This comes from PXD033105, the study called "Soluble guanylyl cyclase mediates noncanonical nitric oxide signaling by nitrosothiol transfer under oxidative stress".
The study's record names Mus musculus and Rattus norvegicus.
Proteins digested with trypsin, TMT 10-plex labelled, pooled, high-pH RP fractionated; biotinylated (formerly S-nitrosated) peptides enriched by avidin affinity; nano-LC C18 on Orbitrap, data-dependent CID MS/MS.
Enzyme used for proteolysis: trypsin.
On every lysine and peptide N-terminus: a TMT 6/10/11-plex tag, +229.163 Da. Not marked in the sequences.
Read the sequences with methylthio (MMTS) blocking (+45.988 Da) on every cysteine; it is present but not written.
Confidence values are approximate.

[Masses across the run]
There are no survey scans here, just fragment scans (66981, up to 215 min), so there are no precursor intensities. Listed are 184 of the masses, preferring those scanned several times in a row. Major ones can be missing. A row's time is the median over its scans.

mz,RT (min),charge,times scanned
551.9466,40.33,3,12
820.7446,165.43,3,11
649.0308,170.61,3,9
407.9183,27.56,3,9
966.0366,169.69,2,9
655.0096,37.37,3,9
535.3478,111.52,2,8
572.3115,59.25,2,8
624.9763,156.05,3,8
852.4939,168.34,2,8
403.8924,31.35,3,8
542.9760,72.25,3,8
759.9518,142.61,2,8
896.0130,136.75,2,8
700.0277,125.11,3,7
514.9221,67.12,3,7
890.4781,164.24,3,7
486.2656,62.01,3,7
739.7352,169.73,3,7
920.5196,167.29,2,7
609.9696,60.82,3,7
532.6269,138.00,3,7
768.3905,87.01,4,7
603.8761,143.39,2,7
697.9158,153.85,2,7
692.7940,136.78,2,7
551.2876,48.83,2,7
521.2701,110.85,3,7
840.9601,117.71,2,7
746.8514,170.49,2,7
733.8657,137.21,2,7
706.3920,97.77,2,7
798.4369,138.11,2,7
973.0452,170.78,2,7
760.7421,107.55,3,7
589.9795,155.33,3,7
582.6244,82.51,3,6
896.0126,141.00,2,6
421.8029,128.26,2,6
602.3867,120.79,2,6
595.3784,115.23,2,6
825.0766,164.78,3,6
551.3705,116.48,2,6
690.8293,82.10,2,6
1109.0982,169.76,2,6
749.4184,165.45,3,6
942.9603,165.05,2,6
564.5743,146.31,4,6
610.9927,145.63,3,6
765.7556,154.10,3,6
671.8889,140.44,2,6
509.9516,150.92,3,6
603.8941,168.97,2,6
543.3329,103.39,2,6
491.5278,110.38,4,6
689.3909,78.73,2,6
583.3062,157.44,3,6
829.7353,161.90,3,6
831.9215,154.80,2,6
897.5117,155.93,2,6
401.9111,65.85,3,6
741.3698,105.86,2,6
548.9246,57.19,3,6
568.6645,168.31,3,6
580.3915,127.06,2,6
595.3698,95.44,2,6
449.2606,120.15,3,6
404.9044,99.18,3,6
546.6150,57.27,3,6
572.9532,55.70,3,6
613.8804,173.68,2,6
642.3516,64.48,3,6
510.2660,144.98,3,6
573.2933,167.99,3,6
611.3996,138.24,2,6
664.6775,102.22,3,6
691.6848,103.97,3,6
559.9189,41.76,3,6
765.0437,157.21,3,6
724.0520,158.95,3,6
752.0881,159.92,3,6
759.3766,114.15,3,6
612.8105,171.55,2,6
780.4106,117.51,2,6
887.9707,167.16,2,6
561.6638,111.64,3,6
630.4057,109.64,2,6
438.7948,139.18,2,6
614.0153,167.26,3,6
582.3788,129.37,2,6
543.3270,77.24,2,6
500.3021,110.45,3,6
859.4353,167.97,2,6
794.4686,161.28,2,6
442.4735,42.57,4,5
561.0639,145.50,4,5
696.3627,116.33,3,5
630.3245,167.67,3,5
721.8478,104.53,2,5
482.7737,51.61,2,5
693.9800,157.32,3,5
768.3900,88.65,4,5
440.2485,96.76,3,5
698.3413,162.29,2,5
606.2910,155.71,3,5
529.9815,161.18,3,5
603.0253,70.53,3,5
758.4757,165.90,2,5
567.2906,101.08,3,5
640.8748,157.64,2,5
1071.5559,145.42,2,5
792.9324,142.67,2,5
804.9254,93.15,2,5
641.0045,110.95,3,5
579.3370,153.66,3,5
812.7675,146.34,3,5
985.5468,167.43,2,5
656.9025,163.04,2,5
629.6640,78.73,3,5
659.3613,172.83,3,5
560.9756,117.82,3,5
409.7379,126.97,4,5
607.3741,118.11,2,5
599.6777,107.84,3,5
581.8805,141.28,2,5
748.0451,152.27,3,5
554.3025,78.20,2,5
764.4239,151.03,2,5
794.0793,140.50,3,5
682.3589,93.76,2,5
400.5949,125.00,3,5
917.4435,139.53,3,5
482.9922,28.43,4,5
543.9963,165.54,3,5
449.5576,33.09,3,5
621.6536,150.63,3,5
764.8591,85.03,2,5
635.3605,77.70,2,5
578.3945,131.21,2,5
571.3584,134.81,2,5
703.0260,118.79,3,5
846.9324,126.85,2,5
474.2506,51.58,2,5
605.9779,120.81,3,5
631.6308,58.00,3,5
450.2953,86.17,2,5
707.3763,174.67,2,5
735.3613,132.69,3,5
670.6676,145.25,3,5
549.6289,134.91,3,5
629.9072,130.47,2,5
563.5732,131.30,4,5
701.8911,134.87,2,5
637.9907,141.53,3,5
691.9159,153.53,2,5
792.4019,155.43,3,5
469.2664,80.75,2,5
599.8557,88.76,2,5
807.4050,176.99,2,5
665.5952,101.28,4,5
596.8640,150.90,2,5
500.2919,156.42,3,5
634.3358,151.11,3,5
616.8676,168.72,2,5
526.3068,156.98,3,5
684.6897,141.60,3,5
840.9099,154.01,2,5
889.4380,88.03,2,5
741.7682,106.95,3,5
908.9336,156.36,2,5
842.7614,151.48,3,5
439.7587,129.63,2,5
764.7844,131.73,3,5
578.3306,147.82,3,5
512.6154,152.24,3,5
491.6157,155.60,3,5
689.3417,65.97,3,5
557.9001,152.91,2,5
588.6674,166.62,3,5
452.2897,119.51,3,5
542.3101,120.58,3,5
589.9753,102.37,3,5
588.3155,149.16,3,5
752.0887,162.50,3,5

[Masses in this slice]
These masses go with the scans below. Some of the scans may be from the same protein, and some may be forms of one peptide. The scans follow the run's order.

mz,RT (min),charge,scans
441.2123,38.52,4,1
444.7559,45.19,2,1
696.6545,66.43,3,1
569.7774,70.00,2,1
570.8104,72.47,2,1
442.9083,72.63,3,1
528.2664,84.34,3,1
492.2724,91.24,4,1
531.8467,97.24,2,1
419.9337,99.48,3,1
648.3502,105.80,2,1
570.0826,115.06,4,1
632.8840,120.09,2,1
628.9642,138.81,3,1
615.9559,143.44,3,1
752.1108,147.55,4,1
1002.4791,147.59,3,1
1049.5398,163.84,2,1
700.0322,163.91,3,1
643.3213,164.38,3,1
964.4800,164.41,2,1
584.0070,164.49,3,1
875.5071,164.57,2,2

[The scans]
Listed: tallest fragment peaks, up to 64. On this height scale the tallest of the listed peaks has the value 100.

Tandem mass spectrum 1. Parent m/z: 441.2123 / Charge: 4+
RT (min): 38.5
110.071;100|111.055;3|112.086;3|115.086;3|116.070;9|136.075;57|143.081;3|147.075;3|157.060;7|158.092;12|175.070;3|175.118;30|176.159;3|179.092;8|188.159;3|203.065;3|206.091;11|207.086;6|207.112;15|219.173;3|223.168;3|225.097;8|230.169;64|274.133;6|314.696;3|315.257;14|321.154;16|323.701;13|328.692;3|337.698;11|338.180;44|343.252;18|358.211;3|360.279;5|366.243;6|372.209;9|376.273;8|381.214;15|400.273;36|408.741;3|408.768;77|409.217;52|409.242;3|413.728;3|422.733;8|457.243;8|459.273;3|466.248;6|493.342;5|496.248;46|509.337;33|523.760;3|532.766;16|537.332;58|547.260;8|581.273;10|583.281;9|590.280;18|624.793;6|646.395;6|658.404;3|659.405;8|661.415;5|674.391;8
Fragment matches: [(175.12, "y1"), (338.18, "y2"), (409.22, "y3"), (496.25, "y4"), (583.28, "y5"), (343.25, "b1"), (400.27, "b2"), (537.33, "b3"), (674.39, "b4"), (337.70, "b4++"), (381.21, "b5++"), (532.77, "b8++"), (590.28, "b9++"), (158.09, "y1-NH3"), (321.15, "y2-NH3"), (328.69, "b4-H2O++"), (372.21, "b5-H2O++"), (422.73, "b6-H2O++"), (466.25, "b7-H2O++"), (523.76, "b8-H2O++"), (581.27, "b9-H2O++"), (624.79, "b10-H2O++"), (315.26, "a1"), (509.34, "a3"), (646.40, "a4"), (147.08, "int SS-CO"), (157.06, "int SS-H2O"), (175.07, "int SS"), (203.07, "int SD"), (207.09, "int HS-H2O"), (225.10, "int HS"), (110.07, "imm H"), (112.09, "imm R-NH3"), (136.08, "imm Y"), (230.17, "tag ion")]
Possible identities: {"IGHHSTSDDSSAYR": "99%"}
Source protein: 2-oxoisovalerate dehydrogenase subunit alpha, mitochondrial (Bckdha, P11960, Rattus norvegicus)

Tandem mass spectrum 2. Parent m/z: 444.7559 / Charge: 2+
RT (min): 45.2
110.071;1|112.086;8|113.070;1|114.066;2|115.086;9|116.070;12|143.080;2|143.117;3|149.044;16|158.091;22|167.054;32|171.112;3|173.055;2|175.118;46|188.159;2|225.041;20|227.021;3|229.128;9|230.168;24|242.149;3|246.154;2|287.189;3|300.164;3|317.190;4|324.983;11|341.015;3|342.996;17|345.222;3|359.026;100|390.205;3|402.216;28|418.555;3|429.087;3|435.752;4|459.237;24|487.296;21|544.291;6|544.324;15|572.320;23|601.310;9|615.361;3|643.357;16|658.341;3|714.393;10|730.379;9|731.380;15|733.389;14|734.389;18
Fragment matches: [(175.12, "y1"), (246.15, "y2"), (317.19, "y3"), (487.30, "y5"), (287.19, "b1"), (402.22, "b2"), (459.24, "b3"), (572.32, "b4"), (643.36, "b5"), (714.39, "b6"), (158.09, "y1-NH3"), (229.13, "y2-NH3"), (300.16, "y3-NH3"), (544.32, "a4"), (615.36, "a5"), (435.75, "precursor-H2O++"), (242.15, "int GIA"), (112.09, "imm R-NH3"), (230.17, "tag ion")]
Possible identities: {"GDGIAAR": "99%"}
Source protein: 2-oxoisovalerate dehydrogenase subunit alpha, mitochondrial (Bckdha, P11960, Rattus norvegicus)

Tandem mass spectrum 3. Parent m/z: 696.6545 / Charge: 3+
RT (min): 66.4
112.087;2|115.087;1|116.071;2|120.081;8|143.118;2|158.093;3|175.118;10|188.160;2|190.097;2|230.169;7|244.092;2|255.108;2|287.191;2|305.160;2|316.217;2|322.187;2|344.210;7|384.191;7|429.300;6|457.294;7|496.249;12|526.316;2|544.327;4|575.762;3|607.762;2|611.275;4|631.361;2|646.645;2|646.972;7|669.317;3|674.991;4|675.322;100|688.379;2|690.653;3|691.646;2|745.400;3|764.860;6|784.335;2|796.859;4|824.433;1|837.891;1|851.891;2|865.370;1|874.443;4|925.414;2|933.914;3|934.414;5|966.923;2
Fragment matches: [(175.12, "y1"), (322.19, "y2"), (496.25, "y4"), (611.28, "y5"), (384.19, "y6++"), (607.76, "y10++"), (287.19, "b1"), (344.21, "b2"), (457.29, "b3"), (544.33, "b4"), (631.36, "b5"), (688.38, "b6"), (745.40, "b7"), (874.44, "b8"), (796.86, "b14++"), (158.09, "y1-NH3"), (305.16, "y2-NH3"), (865.37, "y7-NH3"), (575.76, "y10-CH4SO++"), (526.32, "b4-H2O"), (316.22, "a2"), (429.30, "a3"), (675.32, "precursor-CH4SO+++"), (690.65, "precursor-H2O+++"), (244.09, "int GGE"), (112.09, "imm R-NH3"), (120.08, "imm F"), (230.17, "tag ion")]
Possible identities: {"GGISSGGEGM(+15.99)QDRDSSFR": "99%"}
Source protein: A-kinase anchor protein 8 (Akap8, Q63014, Rattus norvegicus)

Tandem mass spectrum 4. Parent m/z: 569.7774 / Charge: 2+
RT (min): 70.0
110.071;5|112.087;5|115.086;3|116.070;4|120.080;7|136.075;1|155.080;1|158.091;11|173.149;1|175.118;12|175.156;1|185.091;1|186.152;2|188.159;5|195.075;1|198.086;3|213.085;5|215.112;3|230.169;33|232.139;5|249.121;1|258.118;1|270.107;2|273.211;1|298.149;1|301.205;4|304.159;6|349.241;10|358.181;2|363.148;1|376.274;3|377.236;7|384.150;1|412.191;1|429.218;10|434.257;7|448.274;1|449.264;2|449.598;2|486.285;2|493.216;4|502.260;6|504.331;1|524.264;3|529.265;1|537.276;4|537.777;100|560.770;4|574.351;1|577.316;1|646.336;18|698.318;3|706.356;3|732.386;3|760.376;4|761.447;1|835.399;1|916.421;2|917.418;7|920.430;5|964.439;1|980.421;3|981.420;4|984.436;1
Fragment matches: [(175.12, "y1"), (232.14, "y2"), (493.22, "y4"), (377.24, "b1"), (434.26, "b2"), (646.34, "b4"), (760.38, "b5"), (964.44, "b7"), (158.09, "y1-NH3"), (215.11, "y2-NH3"), (429.22, "y4-CH4SO"), (698.32, "y7-CH4SO"), (349.24, "a1"), (732.39, "a5"), (537.78, "precursor-CH4SO++"), (560.77, "precursor-H2O++"), (270.11, "int GPD"), (384.15, "int GPDN"), (112.09, "imm R-NH3"), (120.08, "imm F"), (230.17, "tag ion")]
Possible identities: {"FGPDNM(+15.99)GR": "99%"}
Source protein: A-kinase anchor protein 8 (Akap8, Q63014, Rattus norvegicus)

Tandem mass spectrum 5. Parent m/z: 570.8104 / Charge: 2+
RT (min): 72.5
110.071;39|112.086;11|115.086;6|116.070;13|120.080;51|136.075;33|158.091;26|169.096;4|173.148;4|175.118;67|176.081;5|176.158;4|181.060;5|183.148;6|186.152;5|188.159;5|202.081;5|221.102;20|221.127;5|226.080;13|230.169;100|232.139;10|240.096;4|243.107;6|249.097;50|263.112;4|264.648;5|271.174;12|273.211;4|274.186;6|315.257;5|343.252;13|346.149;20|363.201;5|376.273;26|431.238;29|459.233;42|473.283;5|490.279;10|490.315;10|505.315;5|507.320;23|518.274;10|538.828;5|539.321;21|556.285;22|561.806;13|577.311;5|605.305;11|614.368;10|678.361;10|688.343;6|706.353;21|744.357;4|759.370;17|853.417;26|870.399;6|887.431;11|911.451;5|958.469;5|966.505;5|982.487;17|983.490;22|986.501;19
Fragment matches: [(175.12, "y1"), (431.24, "b2"), (518.27, "b3"), (605.31, "b4"), (706.35, "b5"), (853.42, "b6"), (966.51, "b7"), (158.09, "y1-NH3"), (271.17, "y2-NH3"), (688.34, "b5-H2O"), (490.28, "a3"), (577.31, "a4"), (678.36, "a5"), (561.81, "precursor-H2O++"), (112.09, "imm R-NH3"), (120.08, "imm F"), (230.17, "tag ion")]
Possible identities: {"SNSSTFIR": "99%"}
Source protein: A-kinase anchor protein 8 (Akap8, Q63014, Rattus norvegicus)

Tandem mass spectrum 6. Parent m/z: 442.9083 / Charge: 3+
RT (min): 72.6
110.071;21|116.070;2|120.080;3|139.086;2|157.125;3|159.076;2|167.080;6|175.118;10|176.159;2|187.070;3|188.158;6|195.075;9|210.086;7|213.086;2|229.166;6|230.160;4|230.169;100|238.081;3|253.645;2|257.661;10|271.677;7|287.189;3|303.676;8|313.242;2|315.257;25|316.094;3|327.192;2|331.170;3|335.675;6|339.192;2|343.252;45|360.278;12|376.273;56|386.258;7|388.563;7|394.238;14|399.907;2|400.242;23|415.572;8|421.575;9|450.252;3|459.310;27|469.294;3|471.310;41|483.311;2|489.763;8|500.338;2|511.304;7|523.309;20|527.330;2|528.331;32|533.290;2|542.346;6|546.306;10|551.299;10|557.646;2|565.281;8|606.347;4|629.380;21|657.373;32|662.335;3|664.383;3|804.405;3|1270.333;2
Fragment matches: [(376.27, "y1"), (523.31, "y2"), (335.68, "y3++"), (343.25, "b1"), (471.31, "b2"), (528.33, "b3"), (657.37, "b4"), (804.41, "b5"), (459.31, "y2-CH4SO"), (253.65, "y2-NH3++"), (606.35, "y3-CH4SO"), (303.68, "y3-CH4SO++"), (511.30, "b3-NH3"), (315.26, "a1"), (500.34, "a3"), (629.38, "a4"), (421.58, "precursor-CH4SO+++"), (230.17, "tag ion")]
Possible identities: {"LQGEM(+15.99)M(+15.99)K": "99%"}
Source protein: Vesicle-associated membrane protein-associated protein A (Vapa, Q9Z270, Rattus norvegicus)

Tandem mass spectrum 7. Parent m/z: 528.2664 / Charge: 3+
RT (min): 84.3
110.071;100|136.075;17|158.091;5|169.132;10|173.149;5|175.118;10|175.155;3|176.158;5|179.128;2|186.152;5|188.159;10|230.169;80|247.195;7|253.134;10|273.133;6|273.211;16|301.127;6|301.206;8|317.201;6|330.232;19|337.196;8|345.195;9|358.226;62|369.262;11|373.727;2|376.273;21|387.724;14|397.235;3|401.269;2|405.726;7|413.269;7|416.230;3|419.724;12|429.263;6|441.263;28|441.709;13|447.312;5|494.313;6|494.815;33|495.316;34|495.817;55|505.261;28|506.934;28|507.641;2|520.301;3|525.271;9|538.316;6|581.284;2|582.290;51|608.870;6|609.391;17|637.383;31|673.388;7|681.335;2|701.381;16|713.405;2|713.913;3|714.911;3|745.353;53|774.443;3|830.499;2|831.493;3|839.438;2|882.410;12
Fragment matches: [(376.27, "y1"), (525.27, "y2"), (582.29, "y3"), (745.35, "y4"), (882.41, "y5"), (441.71, "y5++"), (358.23, "b1"), (505.26, "b2"), (701.38, "b4"), (419.72, "b5++"), (441.26, "b2-CH4SO"), (538.32, "b3-CH4SO"), (637.38, "b4-CH4SO"), (774.44, "b5-CH4SO"), (330.23, "a1"), (673.39, "a4"), (506.93, "precursor-CH4SO+++"), (273.13, "int HY-CO"), (301.13, "int HY"), (110.07, "imm H"), (136.08, "imm Y"), (230.17, "tag ion")]
Possible identities: {"QM(+15.99)PVHYGCK": "99%"}
Source protein: 2-oxoisovalerate dehydrogenase subunit alpha, mitochondrial (Bckdha, P11960, Rattus norvegicus)

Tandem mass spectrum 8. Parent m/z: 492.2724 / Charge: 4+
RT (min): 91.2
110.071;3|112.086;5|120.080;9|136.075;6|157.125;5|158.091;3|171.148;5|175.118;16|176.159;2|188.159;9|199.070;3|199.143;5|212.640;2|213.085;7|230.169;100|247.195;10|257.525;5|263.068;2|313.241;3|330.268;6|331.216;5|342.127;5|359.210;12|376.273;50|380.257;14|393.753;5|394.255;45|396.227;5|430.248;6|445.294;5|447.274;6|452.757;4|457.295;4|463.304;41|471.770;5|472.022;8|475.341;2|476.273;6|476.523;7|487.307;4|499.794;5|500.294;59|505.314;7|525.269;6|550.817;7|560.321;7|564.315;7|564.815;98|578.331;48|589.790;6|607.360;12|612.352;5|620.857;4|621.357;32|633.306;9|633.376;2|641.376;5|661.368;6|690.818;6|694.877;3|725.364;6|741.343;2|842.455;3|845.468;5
Fragment matches: [(376.27, "y1"), (463.30, "y2"), (578.33, "y3"), (725.36, "y4"), (359.21, "b1"), (430.25, "b2"), (394.26, "b3++"), (500.29, "b5++"), (564.82, "b6++"), (621.36, "b7++"), (694.88, "b8++"), (445.29, "y2-H2O"), (560.32, "y3-H2O"), (661.37, "y4-CH4SO"), (612.35, "b7-H2O++"), (331.22, "a1"), (476.27, "precursor-CH4SO++++"), (213.09, "int PD"), (263.07, "int M(+15.99)D"), (342.13, "int PDE"), (641.38, "int AKPD"), (230.17, "tag ion"), (476.52, "precursor-CH4SO++++ isotope")]
Possible identities: {"EAKPDELM(+15.99)DSK": "90%", "EAKPEDLM(+15.99)DSK": "10%"}
Different peptides fit this precursor.
Source protein: Vesicle-associated membrane protein-associated protein A (Vapa, Q9Z270, Rattus norvegicus)

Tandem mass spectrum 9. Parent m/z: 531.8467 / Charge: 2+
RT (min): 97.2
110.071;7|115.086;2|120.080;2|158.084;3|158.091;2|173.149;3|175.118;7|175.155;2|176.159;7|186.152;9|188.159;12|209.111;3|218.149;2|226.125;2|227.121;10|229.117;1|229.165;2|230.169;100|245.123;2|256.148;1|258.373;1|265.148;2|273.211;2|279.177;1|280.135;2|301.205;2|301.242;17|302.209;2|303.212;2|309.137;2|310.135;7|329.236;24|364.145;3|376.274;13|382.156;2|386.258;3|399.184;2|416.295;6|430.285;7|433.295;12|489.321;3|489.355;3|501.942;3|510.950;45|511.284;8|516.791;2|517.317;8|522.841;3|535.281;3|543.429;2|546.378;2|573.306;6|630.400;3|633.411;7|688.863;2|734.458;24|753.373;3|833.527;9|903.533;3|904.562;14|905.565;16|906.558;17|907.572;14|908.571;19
Fragment matches: no assignments
Possible identities: no reliable match

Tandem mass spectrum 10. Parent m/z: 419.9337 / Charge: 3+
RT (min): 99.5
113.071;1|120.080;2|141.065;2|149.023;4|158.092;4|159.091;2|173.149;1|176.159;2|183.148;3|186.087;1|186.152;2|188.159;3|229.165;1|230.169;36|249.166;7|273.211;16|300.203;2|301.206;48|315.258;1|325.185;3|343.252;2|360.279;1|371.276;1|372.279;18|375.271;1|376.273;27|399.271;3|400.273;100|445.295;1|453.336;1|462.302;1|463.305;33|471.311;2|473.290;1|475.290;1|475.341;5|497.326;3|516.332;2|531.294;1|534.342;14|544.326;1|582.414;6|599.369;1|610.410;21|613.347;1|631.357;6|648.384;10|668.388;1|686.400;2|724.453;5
Fragment matches: [(376.27, "y1"), (463.31, "y2"), (534.34, "y3"), (648.38, "y4"), (301.21, "b1"), (400.27, "b2"), (497.33, "b3"), (610.41, "b4"), (724.45, "b5"), (445.30, "y2-H2O"), (516.33, "y3-H2O"), (631.36, "y4-NH3"), (273.21, "a1"), (372.28, "a2"), (582.41, "a4"), (158.09, "int NA-CO"), (186.09, "int NA"), (325.19, "int PLN"), (230.17, "tag ion")]
Possible identities: {"AVPLNASK": "99%"}
Source protein: Vesicle-associated membrane protein-associated protein A (Vapa, Q9Z270, Rattus norvegicus)

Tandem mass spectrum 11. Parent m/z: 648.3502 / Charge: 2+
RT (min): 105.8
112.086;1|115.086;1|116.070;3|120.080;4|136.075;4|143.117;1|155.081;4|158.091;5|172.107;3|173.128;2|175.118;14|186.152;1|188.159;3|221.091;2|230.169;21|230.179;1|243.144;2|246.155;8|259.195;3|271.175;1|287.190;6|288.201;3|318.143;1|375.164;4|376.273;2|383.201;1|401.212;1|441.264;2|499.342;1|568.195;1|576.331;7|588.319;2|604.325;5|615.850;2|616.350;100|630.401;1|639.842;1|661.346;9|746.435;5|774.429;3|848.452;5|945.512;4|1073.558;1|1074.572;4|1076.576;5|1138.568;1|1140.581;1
Fragment matches: [(175.12, "y1"), (288.20, "y2"), (287.19, "b1"), (441.26, "b3"), (604.33, "b4"), (661.35, "b5"), (774.43, "b6"), (158.09, "y1-NH3"), (271.18, "y2-NH3"), (848.45, "y8-CH4SO"), (945.51, "y9-CH4SO"), (259.20, "a1"), (576.33, "a4"), (746.44, "a6"), (616.35, "precursor-CH4SO++"), (318.14, "int PGY"), (375.16, "int PGYG"), (112.09, "imm R-NH3"), (136.08, "imm Y"), (230.17, "tag ion")]
Possible identities: {"GPGYGIM(+15.99)SIR": "99%"}
Source protein: 2-oxoisovalerate dehydrogenase subunit alpha, mitochondrial (Bckdha, P11960, Rattus norvegicus)

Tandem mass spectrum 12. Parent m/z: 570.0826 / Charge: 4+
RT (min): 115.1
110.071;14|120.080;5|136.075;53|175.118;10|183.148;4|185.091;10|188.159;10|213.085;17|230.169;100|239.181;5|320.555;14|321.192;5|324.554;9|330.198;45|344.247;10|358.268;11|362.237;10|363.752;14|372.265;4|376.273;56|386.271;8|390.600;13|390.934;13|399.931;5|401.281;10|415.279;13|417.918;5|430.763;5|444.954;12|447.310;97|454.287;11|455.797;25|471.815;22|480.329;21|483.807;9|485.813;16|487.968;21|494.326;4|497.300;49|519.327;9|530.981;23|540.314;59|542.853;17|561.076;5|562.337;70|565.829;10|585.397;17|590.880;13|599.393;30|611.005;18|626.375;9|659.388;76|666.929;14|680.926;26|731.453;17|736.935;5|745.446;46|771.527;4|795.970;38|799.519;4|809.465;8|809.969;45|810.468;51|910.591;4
Fragment matches: [(376.27, "y1"), (447.31, "y2"), (562.34, "y3"), (659.39, "y4"), (330.20, "y4++"), (386.27, "b1"), (372.27, "b2++"), (494.33, "b4++"), (542.85, "b5++"), (362.24, "b5+++"), (599.39, "b6++"), (399.93, "b6+++"), (680.93, "b7++"), (454.29, "b7+++"), (745.45, "b8++"), (497.30, "b8+++"), (809.97, "b9++"), (540.31, "b9+++"), (611.01, "b11+++"), (321.19, "y4-H2O++"), (363.75, "b2-NH3++"), (485.81, "b4-NH3++"), (590.88, "b6-NH3++"), (736.94, "b8-NH3++"), (565.83, "precursor-NH3++++"), (185.09, "int PD-CO"), (213.09, "int PD"), (120.08, "imm F"), (136.08, "imm Y"), (230.17, "tag ion"), (810.47, "b9++ isotope")]
Possible identities: {"RKPFPLYEEPDAK": "99%"}
Source protein: A-kinase anchor protein 8 (Akap8, Q63014, Rattus norvegicus)

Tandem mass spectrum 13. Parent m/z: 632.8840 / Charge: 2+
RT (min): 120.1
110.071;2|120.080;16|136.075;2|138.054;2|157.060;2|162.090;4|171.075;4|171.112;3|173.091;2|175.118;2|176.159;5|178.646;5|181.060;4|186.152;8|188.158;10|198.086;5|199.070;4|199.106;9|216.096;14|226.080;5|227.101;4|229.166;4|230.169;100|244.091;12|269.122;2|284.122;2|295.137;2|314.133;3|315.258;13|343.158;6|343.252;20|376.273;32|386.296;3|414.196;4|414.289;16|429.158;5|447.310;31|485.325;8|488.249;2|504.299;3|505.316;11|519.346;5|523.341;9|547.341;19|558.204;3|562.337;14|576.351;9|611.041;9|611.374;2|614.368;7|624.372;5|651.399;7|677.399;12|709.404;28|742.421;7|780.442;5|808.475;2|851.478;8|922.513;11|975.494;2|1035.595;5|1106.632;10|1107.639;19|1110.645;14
Fragment matches: [(376.27, "y1"), (523.34, "y2"), (651.40, "y3"), (780.44, "y4"), (851.48, "y5"), (922.51, "y6"), (343.25, "b1"), (414.29, "b2"), (485.33, "b3"), (614.37, "b4"), (742.42, "b5"), (315.26, "a1"), (386.30, "a2"), (624.37, "precursor-NH3++"), (120.08, "imm F"), (230.17, "tag ion")]
Possible identities: {"LAAEQFK": "99%"}
Source protein: A-kinase anchor protein 8 (Akap8, Q63014, Rattus norvegicus)

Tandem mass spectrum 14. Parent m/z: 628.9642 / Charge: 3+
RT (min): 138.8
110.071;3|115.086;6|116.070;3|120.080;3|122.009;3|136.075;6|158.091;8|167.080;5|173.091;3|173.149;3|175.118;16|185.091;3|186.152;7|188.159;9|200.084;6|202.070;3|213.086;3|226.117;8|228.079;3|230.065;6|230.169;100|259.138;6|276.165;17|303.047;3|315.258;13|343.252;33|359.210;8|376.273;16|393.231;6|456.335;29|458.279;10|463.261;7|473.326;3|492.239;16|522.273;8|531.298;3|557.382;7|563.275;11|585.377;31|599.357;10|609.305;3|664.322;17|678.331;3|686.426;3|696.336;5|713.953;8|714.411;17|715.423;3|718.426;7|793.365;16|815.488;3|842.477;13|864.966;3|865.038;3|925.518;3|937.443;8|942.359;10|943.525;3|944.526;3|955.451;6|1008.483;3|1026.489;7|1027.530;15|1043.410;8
Fragment matches: [(175.12, "y1"), (276.17, "y2"), (492.24, "y4"), (563.28, "y5"), (664.32, "y6"), (793.37, "y7"), (942.36, "y8"), (1043.41, "y9"), (343.25, "b1"), (456.34, "b2"), (585.38, "b3"), (842.48, "b5"), (943.53, "b6"), (158.09, "y1-NH3"), (259.14, "y2-NH3"), (925.52, "b6-H2O"), (315.26, "a1"), (557.38, "a3"), (173.09, "int TA"), (230.17, "tag ion"), (944.53, "b6 isotope")]
Possible identities: {"LLEEQTCETASETR": "99%"}
Source protein: A-kinase anchor protein 8 (Akap8, Q63014, Rattus norvegicus)

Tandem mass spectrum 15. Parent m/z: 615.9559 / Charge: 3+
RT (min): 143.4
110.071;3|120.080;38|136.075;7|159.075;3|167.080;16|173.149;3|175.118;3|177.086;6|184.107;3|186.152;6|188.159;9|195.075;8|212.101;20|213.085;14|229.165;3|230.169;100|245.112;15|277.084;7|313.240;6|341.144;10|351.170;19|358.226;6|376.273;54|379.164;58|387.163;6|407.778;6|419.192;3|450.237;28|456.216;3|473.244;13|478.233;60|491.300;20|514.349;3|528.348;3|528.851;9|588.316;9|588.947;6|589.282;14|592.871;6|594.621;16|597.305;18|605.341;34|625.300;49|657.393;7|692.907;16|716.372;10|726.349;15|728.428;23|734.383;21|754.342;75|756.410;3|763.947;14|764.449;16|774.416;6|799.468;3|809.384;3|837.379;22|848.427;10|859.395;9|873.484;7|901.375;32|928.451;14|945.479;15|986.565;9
Fragment matches: [(376.27, "y1"), (491.30, "y2"), (605.34, "y3"), (734.38, "y4"), (848.43, "y5"), (945.48, "y6"), (473.24, "y6++"), (379.16, "b1"), (478.23, "b2"), (625.30, "b3"), (754.34, "b4"), (901.38, "b5"), (588.32, "y3-NH3"), (716.37, "y4-H2O"), (928.45, "y6-NH3"), (837.38, "b5-CH4SO"), (351.17, "a1"), (450.24, "a2"), (597.31, "a3"), (726.35, "a4"), (594.62, "precursor-CH4SO+++"), (184.11, "int PN-CO"), (212.10, "int PN"), (277.08, "int EM(+15.99)"), (341.14, "int PNE"), (120.08, "imm F"), (230.17, "tag ion")]
Possible identities: {"CVFEM(+15.99)PNENDK": "99%"}
Source protein: Vesicle-associated membrane protein-associated protein A (Vapa, Q9Z270, Rattus norvegicus)

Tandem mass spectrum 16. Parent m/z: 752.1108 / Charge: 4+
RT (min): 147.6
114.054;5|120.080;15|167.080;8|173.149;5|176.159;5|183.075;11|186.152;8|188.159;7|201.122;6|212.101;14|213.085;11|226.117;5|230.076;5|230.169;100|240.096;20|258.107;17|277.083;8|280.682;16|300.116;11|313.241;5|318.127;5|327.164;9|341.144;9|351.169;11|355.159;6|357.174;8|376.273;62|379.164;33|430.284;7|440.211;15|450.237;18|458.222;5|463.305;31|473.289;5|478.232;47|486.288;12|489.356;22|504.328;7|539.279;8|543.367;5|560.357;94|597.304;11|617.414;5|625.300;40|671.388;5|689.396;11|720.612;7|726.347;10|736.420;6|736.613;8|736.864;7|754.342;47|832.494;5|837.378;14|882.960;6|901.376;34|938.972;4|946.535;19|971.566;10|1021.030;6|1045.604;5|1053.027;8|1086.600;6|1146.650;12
Relative to scan 15, the neutral mass is about 1159.57 Da heavier. The peaks in common include that scan's b1, b2, b3, b4, b5 and y1. Moved by the same mass, divided by the ion's charge: that scan's y6++ to 1053.03 (y14++ here).
Fragment matches: [(376.27, "y1"), (463.31, "y2"), (560.36, "y3"), (280.68, "y3++"), (689.40, "y4"), (882.96, "y11++"), (1053.03, "y14++"), (379.16, "b1"), (478.23, "b2"), (625.30, "b3"), (754.34, "b4"), (901.38, "b5"), (671.39, "y4-H2O"), (938.97, "y12-NH3++"), (1021.03, "y14-CH4SO++"), (837.38, "b5-CH4SO"), (351.17, "a1"), (450.24, "a2"), (597.30, "a3"), (726.35, "a4"), (212.10, "int PN"), (230.08, "int ND"), (277.08, "int EM(+15.99)"), (341.14, "int PNE"), (473.29, "int DK"), (120.08, "imm F"), (230.17, "tag ion")]
Possible identities: {"CVFEM(+15.99)PNENDKLNDM(+15.99)EPSK": "99%"}
Source protein: Vesicle-associated membrane protein-associated protein A (Vapa, Q9Z270, Rattus norvegicus)

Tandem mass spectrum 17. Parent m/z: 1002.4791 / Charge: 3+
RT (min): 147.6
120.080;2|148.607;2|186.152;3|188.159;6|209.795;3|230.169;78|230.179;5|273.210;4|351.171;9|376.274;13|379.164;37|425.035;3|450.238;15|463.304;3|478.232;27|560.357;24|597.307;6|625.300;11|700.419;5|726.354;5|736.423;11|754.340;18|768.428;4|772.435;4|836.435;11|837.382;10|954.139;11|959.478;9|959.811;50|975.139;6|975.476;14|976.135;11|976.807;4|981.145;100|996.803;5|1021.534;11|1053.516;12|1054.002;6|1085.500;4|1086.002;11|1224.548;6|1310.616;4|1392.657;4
Same neutral mass as scan 16, in a different charge state and at about the same time. The peaks in common include that scan's b1, b2, b3, b4, y1, y2 and y3.
Fragment matches: [(376.27, "y1"), (463.30, "y2"), (560.36, "y3"), (836.44, "y5"), (768.43, "y9++"), (379.16, "b1"), (478.23, "b2"), (625.30, "b3"), (754.34, "b4"), (1085.50, "b14++"), (772.44, "y5-CH4SO"), (736.42, "y9-CH4SO++"), (837.38, "b5-CH4SO"), (351.17, "a1"), (450.24, "a2"), (597.31, "a3"), (981.15, "precursor-CH4SO+++"), (996.80, "precursor-NH3+++"), (700.42, "int NDKL"), (120.08, "imm F"), (230.17, "tag ion"), (1086.00, "b14++ isotope")]
Possible identities: {"CVFEM(+15.99)PNENDKLNDM(+15.99)EPSK": "99%"}
Source protein: Vesicle-associated membrane protein-associated protein A (Vapa, Q9Z270, Rattus norvegicus)

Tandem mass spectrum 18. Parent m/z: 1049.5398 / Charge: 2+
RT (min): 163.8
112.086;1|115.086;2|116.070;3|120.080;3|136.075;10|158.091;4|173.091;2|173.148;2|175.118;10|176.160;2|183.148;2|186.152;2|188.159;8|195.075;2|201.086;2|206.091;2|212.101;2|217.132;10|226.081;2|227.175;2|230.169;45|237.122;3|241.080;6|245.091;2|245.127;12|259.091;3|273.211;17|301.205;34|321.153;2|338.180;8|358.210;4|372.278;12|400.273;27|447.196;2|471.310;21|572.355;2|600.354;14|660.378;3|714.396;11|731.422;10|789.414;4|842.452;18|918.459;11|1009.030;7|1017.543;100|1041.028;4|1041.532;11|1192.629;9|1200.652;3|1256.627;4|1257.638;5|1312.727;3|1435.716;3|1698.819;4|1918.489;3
Fragment matches: [(175.12, "y1"), (338.18, "y2"), (1256.63, "y10"), (1698.82, "y14"), (301.21, "b1"), (400.27, "b2"), (471.31, "b3"), (600.35, "b4"), (714.40, "b5"), (842.45, "b6"), (1312.73, "b10"), (158.09, "y1-NH3"), (321.15, "y2-NH3"), (1192.63, "y10-CH4SO"), (273.21, "a1"), (372.28, "a2"), (572.36, "a4"), (1017.54, "precursor-CH4SO++"), (1041.03, "precursor-NH3++"), (173.09, "int AE-CO"), (201.09, "int AE"), (217.13, "int PF-CO"), (227.18, "int LI"), (245.13, "int PF"), (358.21, "int PFL"), (112.09, "imm R-NH3"), (120.08, "imm F"), (136.08, "imm Y"), (230.17, "tag ion"), (1257.64, "y10 isotope")]
Possible identities: {"AVAENQPFLIEAM(+15.99)TYR": "99%"}
Source protein: 2-oxoisovalerate dehydrogenase subunit alpha, mitochondrial (Bckdha, P11960, Rattus norvegicus)

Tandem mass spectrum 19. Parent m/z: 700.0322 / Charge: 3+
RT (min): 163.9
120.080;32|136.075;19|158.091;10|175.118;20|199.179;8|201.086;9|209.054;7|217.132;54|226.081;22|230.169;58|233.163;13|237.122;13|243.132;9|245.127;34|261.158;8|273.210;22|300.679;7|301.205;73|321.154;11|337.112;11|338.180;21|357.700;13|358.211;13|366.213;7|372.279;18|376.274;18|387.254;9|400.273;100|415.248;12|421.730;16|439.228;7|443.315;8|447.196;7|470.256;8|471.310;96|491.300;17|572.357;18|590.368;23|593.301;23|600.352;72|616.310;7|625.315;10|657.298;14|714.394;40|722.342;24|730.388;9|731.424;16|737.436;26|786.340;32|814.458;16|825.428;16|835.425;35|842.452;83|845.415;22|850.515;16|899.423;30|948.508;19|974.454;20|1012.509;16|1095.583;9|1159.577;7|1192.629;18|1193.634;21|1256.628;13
Same neutral mass as scan 18, at another charge and at about the same time. Recurring here: scan 18's b2, b3, b4, b5, b6, y1, y2 and y10.
Fragment matches: [(175.12, "y1"), (338.18, "y2"), (439.23, "y3"), (657.30, "y5"), (786.34, "y6"), (899.42, "y7"), (1012.51, "y8"), (1159.58, "y9"), (1256.63, "y10"), (301.21, "b1"), (400.27, "b2"), (471.31, "b3"), (600.35, "b4"), (714.39, "b5"), (842.45, "b6"), (158.09, "y1-NH3"), (321.15, "y2-NH3"), (593.30, "y5-CH4SO"), (722.34, "y6-CH4SO"), (835.43, "y7-CH4SO"), (948.51, "y8-CH4SO"), (1095.58, "y9-CH4SO"), (1192.63, "y10-CH4SO"), (825.43, "b6-NH3"), (273.21, "a1"), (372.28, "a2"), (443.32, "a3"), (572.36, "a4"), (814.46, "a6"), (201.09, "int AE"), (217.13, "int PF-CO"), (233.16, "int FL-CO"), (243.13, "int IE"), (245.13, "int PF"), (261.16, "int FL"), (358.21, "int PFL"), (120.08, "imm F"), (136.08, "imm Y"), (230.17, "tag ion"), (1193.63, "y10-CH4SO isotope")]
Possible identities: {"AVAENQPFLIEAM(+15.99)TYR": "99%"}
Source protein: 2-oxoisovalerate dehydrogenase subunit alpha, mitochondrial (Bckdha, P11960, Rattus norvegicus)

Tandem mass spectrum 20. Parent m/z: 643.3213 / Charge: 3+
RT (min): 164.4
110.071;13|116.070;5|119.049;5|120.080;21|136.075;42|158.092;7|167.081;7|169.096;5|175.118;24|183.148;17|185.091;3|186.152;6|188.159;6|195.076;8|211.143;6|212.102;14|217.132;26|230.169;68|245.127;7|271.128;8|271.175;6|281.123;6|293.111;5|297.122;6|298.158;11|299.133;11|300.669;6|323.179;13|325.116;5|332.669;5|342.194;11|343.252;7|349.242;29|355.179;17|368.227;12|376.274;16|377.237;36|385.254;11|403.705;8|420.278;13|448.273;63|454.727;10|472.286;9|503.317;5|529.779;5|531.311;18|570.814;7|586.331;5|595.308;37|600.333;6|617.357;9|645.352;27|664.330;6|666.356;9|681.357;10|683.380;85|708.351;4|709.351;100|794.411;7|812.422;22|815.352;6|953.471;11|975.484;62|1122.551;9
Fragment matches: [(175.12, "y1"), (385.25, "y3"), (472.29, "y4"), (586.33, "y5"), (683.38, "y6"), (342.19, "y6++"), (812.42, "y7"), (975.48, "y8"), (1122.55, "y9"), (377.24, "b1"), (448.27, "b2"), (595.31, "b3"), (709.35, "b4"), (953.47, "b6"), (158.09, "y1-NH3"), (271.18, "y2-NH3"), (368.23, "y3-NH3"), (666.36, "y6-NH3"), (794.41, "y7-H2O"), (531.31, "b3-CH4SO"), (645.35, "b4-CH4SO"), (349.24, "a1"), (420.28, "a2"), (681.36, "a4"), (167.08, "int SP-H2O"), (183.15, "int PI-CO"), (185.09, "int SP"), (211.14, "int PI"), (212.10, "int NP"), (217.13, "int PF-CO"), (245.13, "int PF"), (281.12, "int PNS-H2O"), (293.11, "int YE"), (299.13, "int PNS"), (120.08, "imm F"), (136.08, "imm Y"), (230.17, "tag ion")]
Possible identities: {"FAM(+15.99)NPFYEPNSPIR": "99%"}
Source protein: Trafficking protein particle complex subunit 2B (Trappc2b, D3ZVF4, Rattus norvegicus) (or a close relative)

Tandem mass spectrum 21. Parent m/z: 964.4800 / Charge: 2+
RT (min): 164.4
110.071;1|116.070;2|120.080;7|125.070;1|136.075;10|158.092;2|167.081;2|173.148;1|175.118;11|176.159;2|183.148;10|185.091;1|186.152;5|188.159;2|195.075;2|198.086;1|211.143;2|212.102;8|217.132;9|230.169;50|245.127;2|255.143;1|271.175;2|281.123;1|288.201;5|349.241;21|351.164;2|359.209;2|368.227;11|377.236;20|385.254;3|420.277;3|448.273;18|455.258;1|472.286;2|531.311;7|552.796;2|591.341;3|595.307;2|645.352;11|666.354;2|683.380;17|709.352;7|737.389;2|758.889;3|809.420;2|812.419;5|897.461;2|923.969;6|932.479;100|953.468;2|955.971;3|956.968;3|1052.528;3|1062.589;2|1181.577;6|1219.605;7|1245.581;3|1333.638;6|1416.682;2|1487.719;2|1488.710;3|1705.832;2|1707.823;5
The same neutral mass as scan 20, at another charge and at about the same time. Recurring here: that scan's b3, b4, b6, y1, y3, y4, y6 and y7.
Fragment matches: [(175.12, "y1"), (288.20, "y2"), (385.25, "y3"), (472.29, "y4"), (683.38, "y6"), (812.42, "y7"), (1219.61, "y10"), (1333.64, "y11"), (377.24, "b1"), (448.27, "b2"), (595.31, "b3"), (709.35, "b4"), (953.47, "b6"), (1245.58, "b8"), (158.09, "y1-NH3"), (271.18, "y2-NH3"), (368.23, "y3-NH3"), (455.26, "y4-NH3"), (666.35, "y6-NH3"), (1416.68, "y12-CH4SO"), (1487.72, "y13-CH4SO"), (531.31, "b3-CH4SO"), (645.35, "b4-CH4SO"), (1052.53, "b7-CH4SO"), (1181.58, "b8-CH4SO"), (349.24, "a1"), (420.28, "a2"), (932.48, "precursor-CH4SO++"), (955.97, "precursor-NH3++"), (120.08, "imm F"), (136.08, "imm Y"), (230.17, "tag ion"), (1488.71, "y13-CH4SO isotope")]
Possible identities: {"FAM(+15.99)NPFYEPNSPIR": "99%"}
Source protein: Trafficking protein particle complex subunit 2B (Trappc2b, D3ZVF4, Rattus norvegicus) (or a close relative)

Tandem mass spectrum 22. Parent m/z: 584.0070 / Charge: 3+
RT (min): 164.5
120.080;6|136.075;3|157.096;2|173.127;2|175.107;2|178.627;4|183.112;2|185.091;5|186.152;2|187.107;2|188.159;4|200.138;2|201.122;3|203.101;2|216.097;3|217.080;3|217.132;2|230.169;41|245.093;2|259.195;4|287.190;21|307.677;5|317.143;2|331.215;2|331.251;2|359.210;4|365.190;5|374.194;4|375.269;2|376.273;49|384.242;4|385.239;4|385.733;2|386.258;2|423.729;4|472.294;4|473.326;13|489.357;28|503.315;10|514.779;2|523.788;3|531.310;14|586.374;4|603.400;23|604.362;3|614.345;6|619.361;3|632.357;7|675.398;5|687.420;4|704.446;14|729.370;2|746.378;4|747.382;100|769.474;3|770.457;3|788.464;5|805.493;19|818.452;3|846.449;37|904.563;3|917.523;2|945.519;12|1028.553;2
Fragment matches: [(376.27, "y1"), (489.36, "y2"), (603.40, "y3"), (704.45, "y4"), (805.49, "y5"), (904.56, "y6"), (287.19, "b1"), (384.24, "b2"), (531.31, "b3"), (632.36, "b4"), (747.38, "b5"), (846.45, "b6"), (945.52, "b7"), (586.37, "y3-NH3"), (687.42, "y4-NH3"), (788.46, "y5-NH3"), (614.35, "b4-H2O"), (729.37, "b5-H2O"), (1028.55, "b8-H2O"), (259.20, "a1"), (503.32, "a3"), (604.36, "a4"), (818.45, "a6"), (917.52, "a7"), (173.13, "int VT-CO"), (175.11, "int TT-CO"), (183.11, "int VT-H2O"), (185.09, "int TT-H2O"), (201.12, "int VT"), (203.10, "int TT"), (216.10, "int TN"), (217.08, "int TD"), (317.14, "int TTN"), (120.08, "imm F"), (230.17, "tag ion")]
Possible identities: {"GPFTDVVTTNLK": "99%"}
Source protein: Vesicle-associated membrane protein-associated protein A (Vapa, Q9Z270, Rattus norvegicus) (or a close relative)

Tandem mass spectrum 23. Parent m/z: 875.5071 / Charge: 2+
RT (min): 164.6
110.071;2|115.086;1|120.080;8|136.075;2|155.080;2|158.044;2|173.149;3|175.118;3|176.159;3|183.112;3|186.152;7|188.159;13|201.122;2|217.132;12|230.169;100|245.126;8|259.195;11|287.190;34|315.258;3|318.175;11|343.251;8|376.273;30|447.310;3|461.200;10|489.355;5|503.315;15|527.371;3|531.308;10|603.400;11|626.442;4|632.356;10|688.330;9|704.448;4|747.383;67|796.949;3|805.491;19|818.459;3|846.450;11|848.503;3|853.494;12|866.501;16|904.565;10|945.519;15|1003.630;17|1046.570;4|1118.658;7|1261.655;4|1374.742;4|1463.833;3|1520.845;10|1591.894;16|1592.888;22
The same neutral mass as scan 22, in a different charge state and at about the same time. Shared peaks include scan 22's b6, b7, y1, y2, y3, y4, y5 and y6.
Fragment matches: [(376.27, "y1"), (489.36, "y2"), (603.40, "y3"), (704.45, "y4"), (805.49, "y5"), (904.57, "y6"), (1003.63, "y7"), (1118.66, "y8"), (1463.83, "y11"), (287.19, "b1"), (531.31, "b3"), (632.36, "b4"), (747.38, "b5"), (846.45, "b6"), (945.52, "b7"), (1046.57, "b8"), (1261.66, "b10"), (1374.74, "b11"), (259.20, "a1"), (503.32, "a3"), (818.46, "a6"), (866.50, "precursor-H2O++"), (183.11, "int VT-H2O"), (201.12, "int VT"), (217.13, "int PF-CO"), (245.13, "int PF"), (461.20, "int PFTD"), (120.08, "imm F"), (230.17, "tag ion")]
Possible identities: {"GPFTDVVTTNLK": "99%"}
Source protein: Vesicle-associated membrane protein-associated protein A (Vapa, Q9Z270, Rattus norvegicus) (or a close relative)

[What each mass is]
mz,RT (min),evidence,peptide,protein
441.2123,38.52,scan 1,IGHHSTSDDSSAYR,Bckdha
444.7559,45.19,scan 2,GDGIAAR,Bckdha
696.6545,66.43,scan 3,GGISSGGEGM(+15.99)QDRDSSFR,Akap8
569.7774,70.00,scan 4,FGPDNM(+15.99)GR,Akap8
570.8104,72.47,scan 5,SNSSTFIR,Akap8
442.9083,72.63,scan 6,LQGEM(+15.99)M(+15.99)K,Vapa
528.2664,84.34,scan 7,QM(+15.99)PVHYGCK,Bckdha
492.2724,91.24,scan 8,EAKPDELM(+15.99)DSK,Vapa
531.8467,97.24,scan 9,unknown,-
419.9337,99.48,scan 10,AVPLNASK,Vapa
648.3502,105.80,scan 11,GPGYGIM(+15.99)SIR,Bckdha
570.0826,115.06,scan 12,RKPFPLYEEPDAK,Akap8
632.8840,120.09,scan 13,LAAEQFK,Akap8
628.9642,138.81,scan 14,LLEEQTCETASETR,Akap8
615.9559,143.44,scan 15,CVFEM(+15.99)PNENDK,Vapa
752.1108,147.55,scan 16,CVFEM(+15.99)PNENDKLNDM(+15.99)EPSK,Vapa
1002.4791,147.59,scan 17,CVFEM(+15.99)PNENDKLNDM(+15.99)EPSK,Vapa
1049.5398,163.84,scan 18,AVAENQPFLIEAM(+15.99)TYR,Bckdha
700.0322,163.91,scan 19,AVAENQPFLIEAM(+15.99)TYR,Bckdha
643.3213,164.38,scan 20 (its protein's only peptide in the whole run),FAM(+15.99)NPFYEPNSPIR,Trappc2b (or a close relative) (rests on one peptide)
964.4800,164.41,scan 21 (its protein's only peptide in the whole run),FAM(+15.99)NPFYEPNSPIR,Trappc2b (or a close relative) (rests on one peptide)
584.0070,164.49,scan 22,GPFTDVVTTNLK,Vapa (or a close relative)
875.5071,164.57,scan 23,GPFTDVVTTNLK,Vapa (or a close relative)

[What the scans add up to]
- Scans 1, 2, 7, 11, 18 and 19: 5 peptides of 2-oxoisovalerate dehydrogenase subunit alpha, mitochondrial (Bckdha, P11960, Rattus norvegicus). These scans cover residues 186-194, 277-293 and 313-342 of its 441 residues.
- Scans 3, 4, 5, 12, 13 and 14: 6 peptides of A-kinase anchor protein 8 (Akap8, Q63014, Rattus norvegicus). These scans cover residues 110-127, 199-206, 294-301, 303-315, 508-514 and 620-633 of its 687 residues.
- Scans 6, 8, 10, 15, 16, 17, 22 and 23: 6 peptides of Vesicle-associated membrane protein-associated protein A (Vapa, Q9Z270, Rattus norvegicus). These scans cover residues 27-38, 115-125, 128-154 and 182-188 of its 249 residues. 1 of the peptides could also come from a close relative.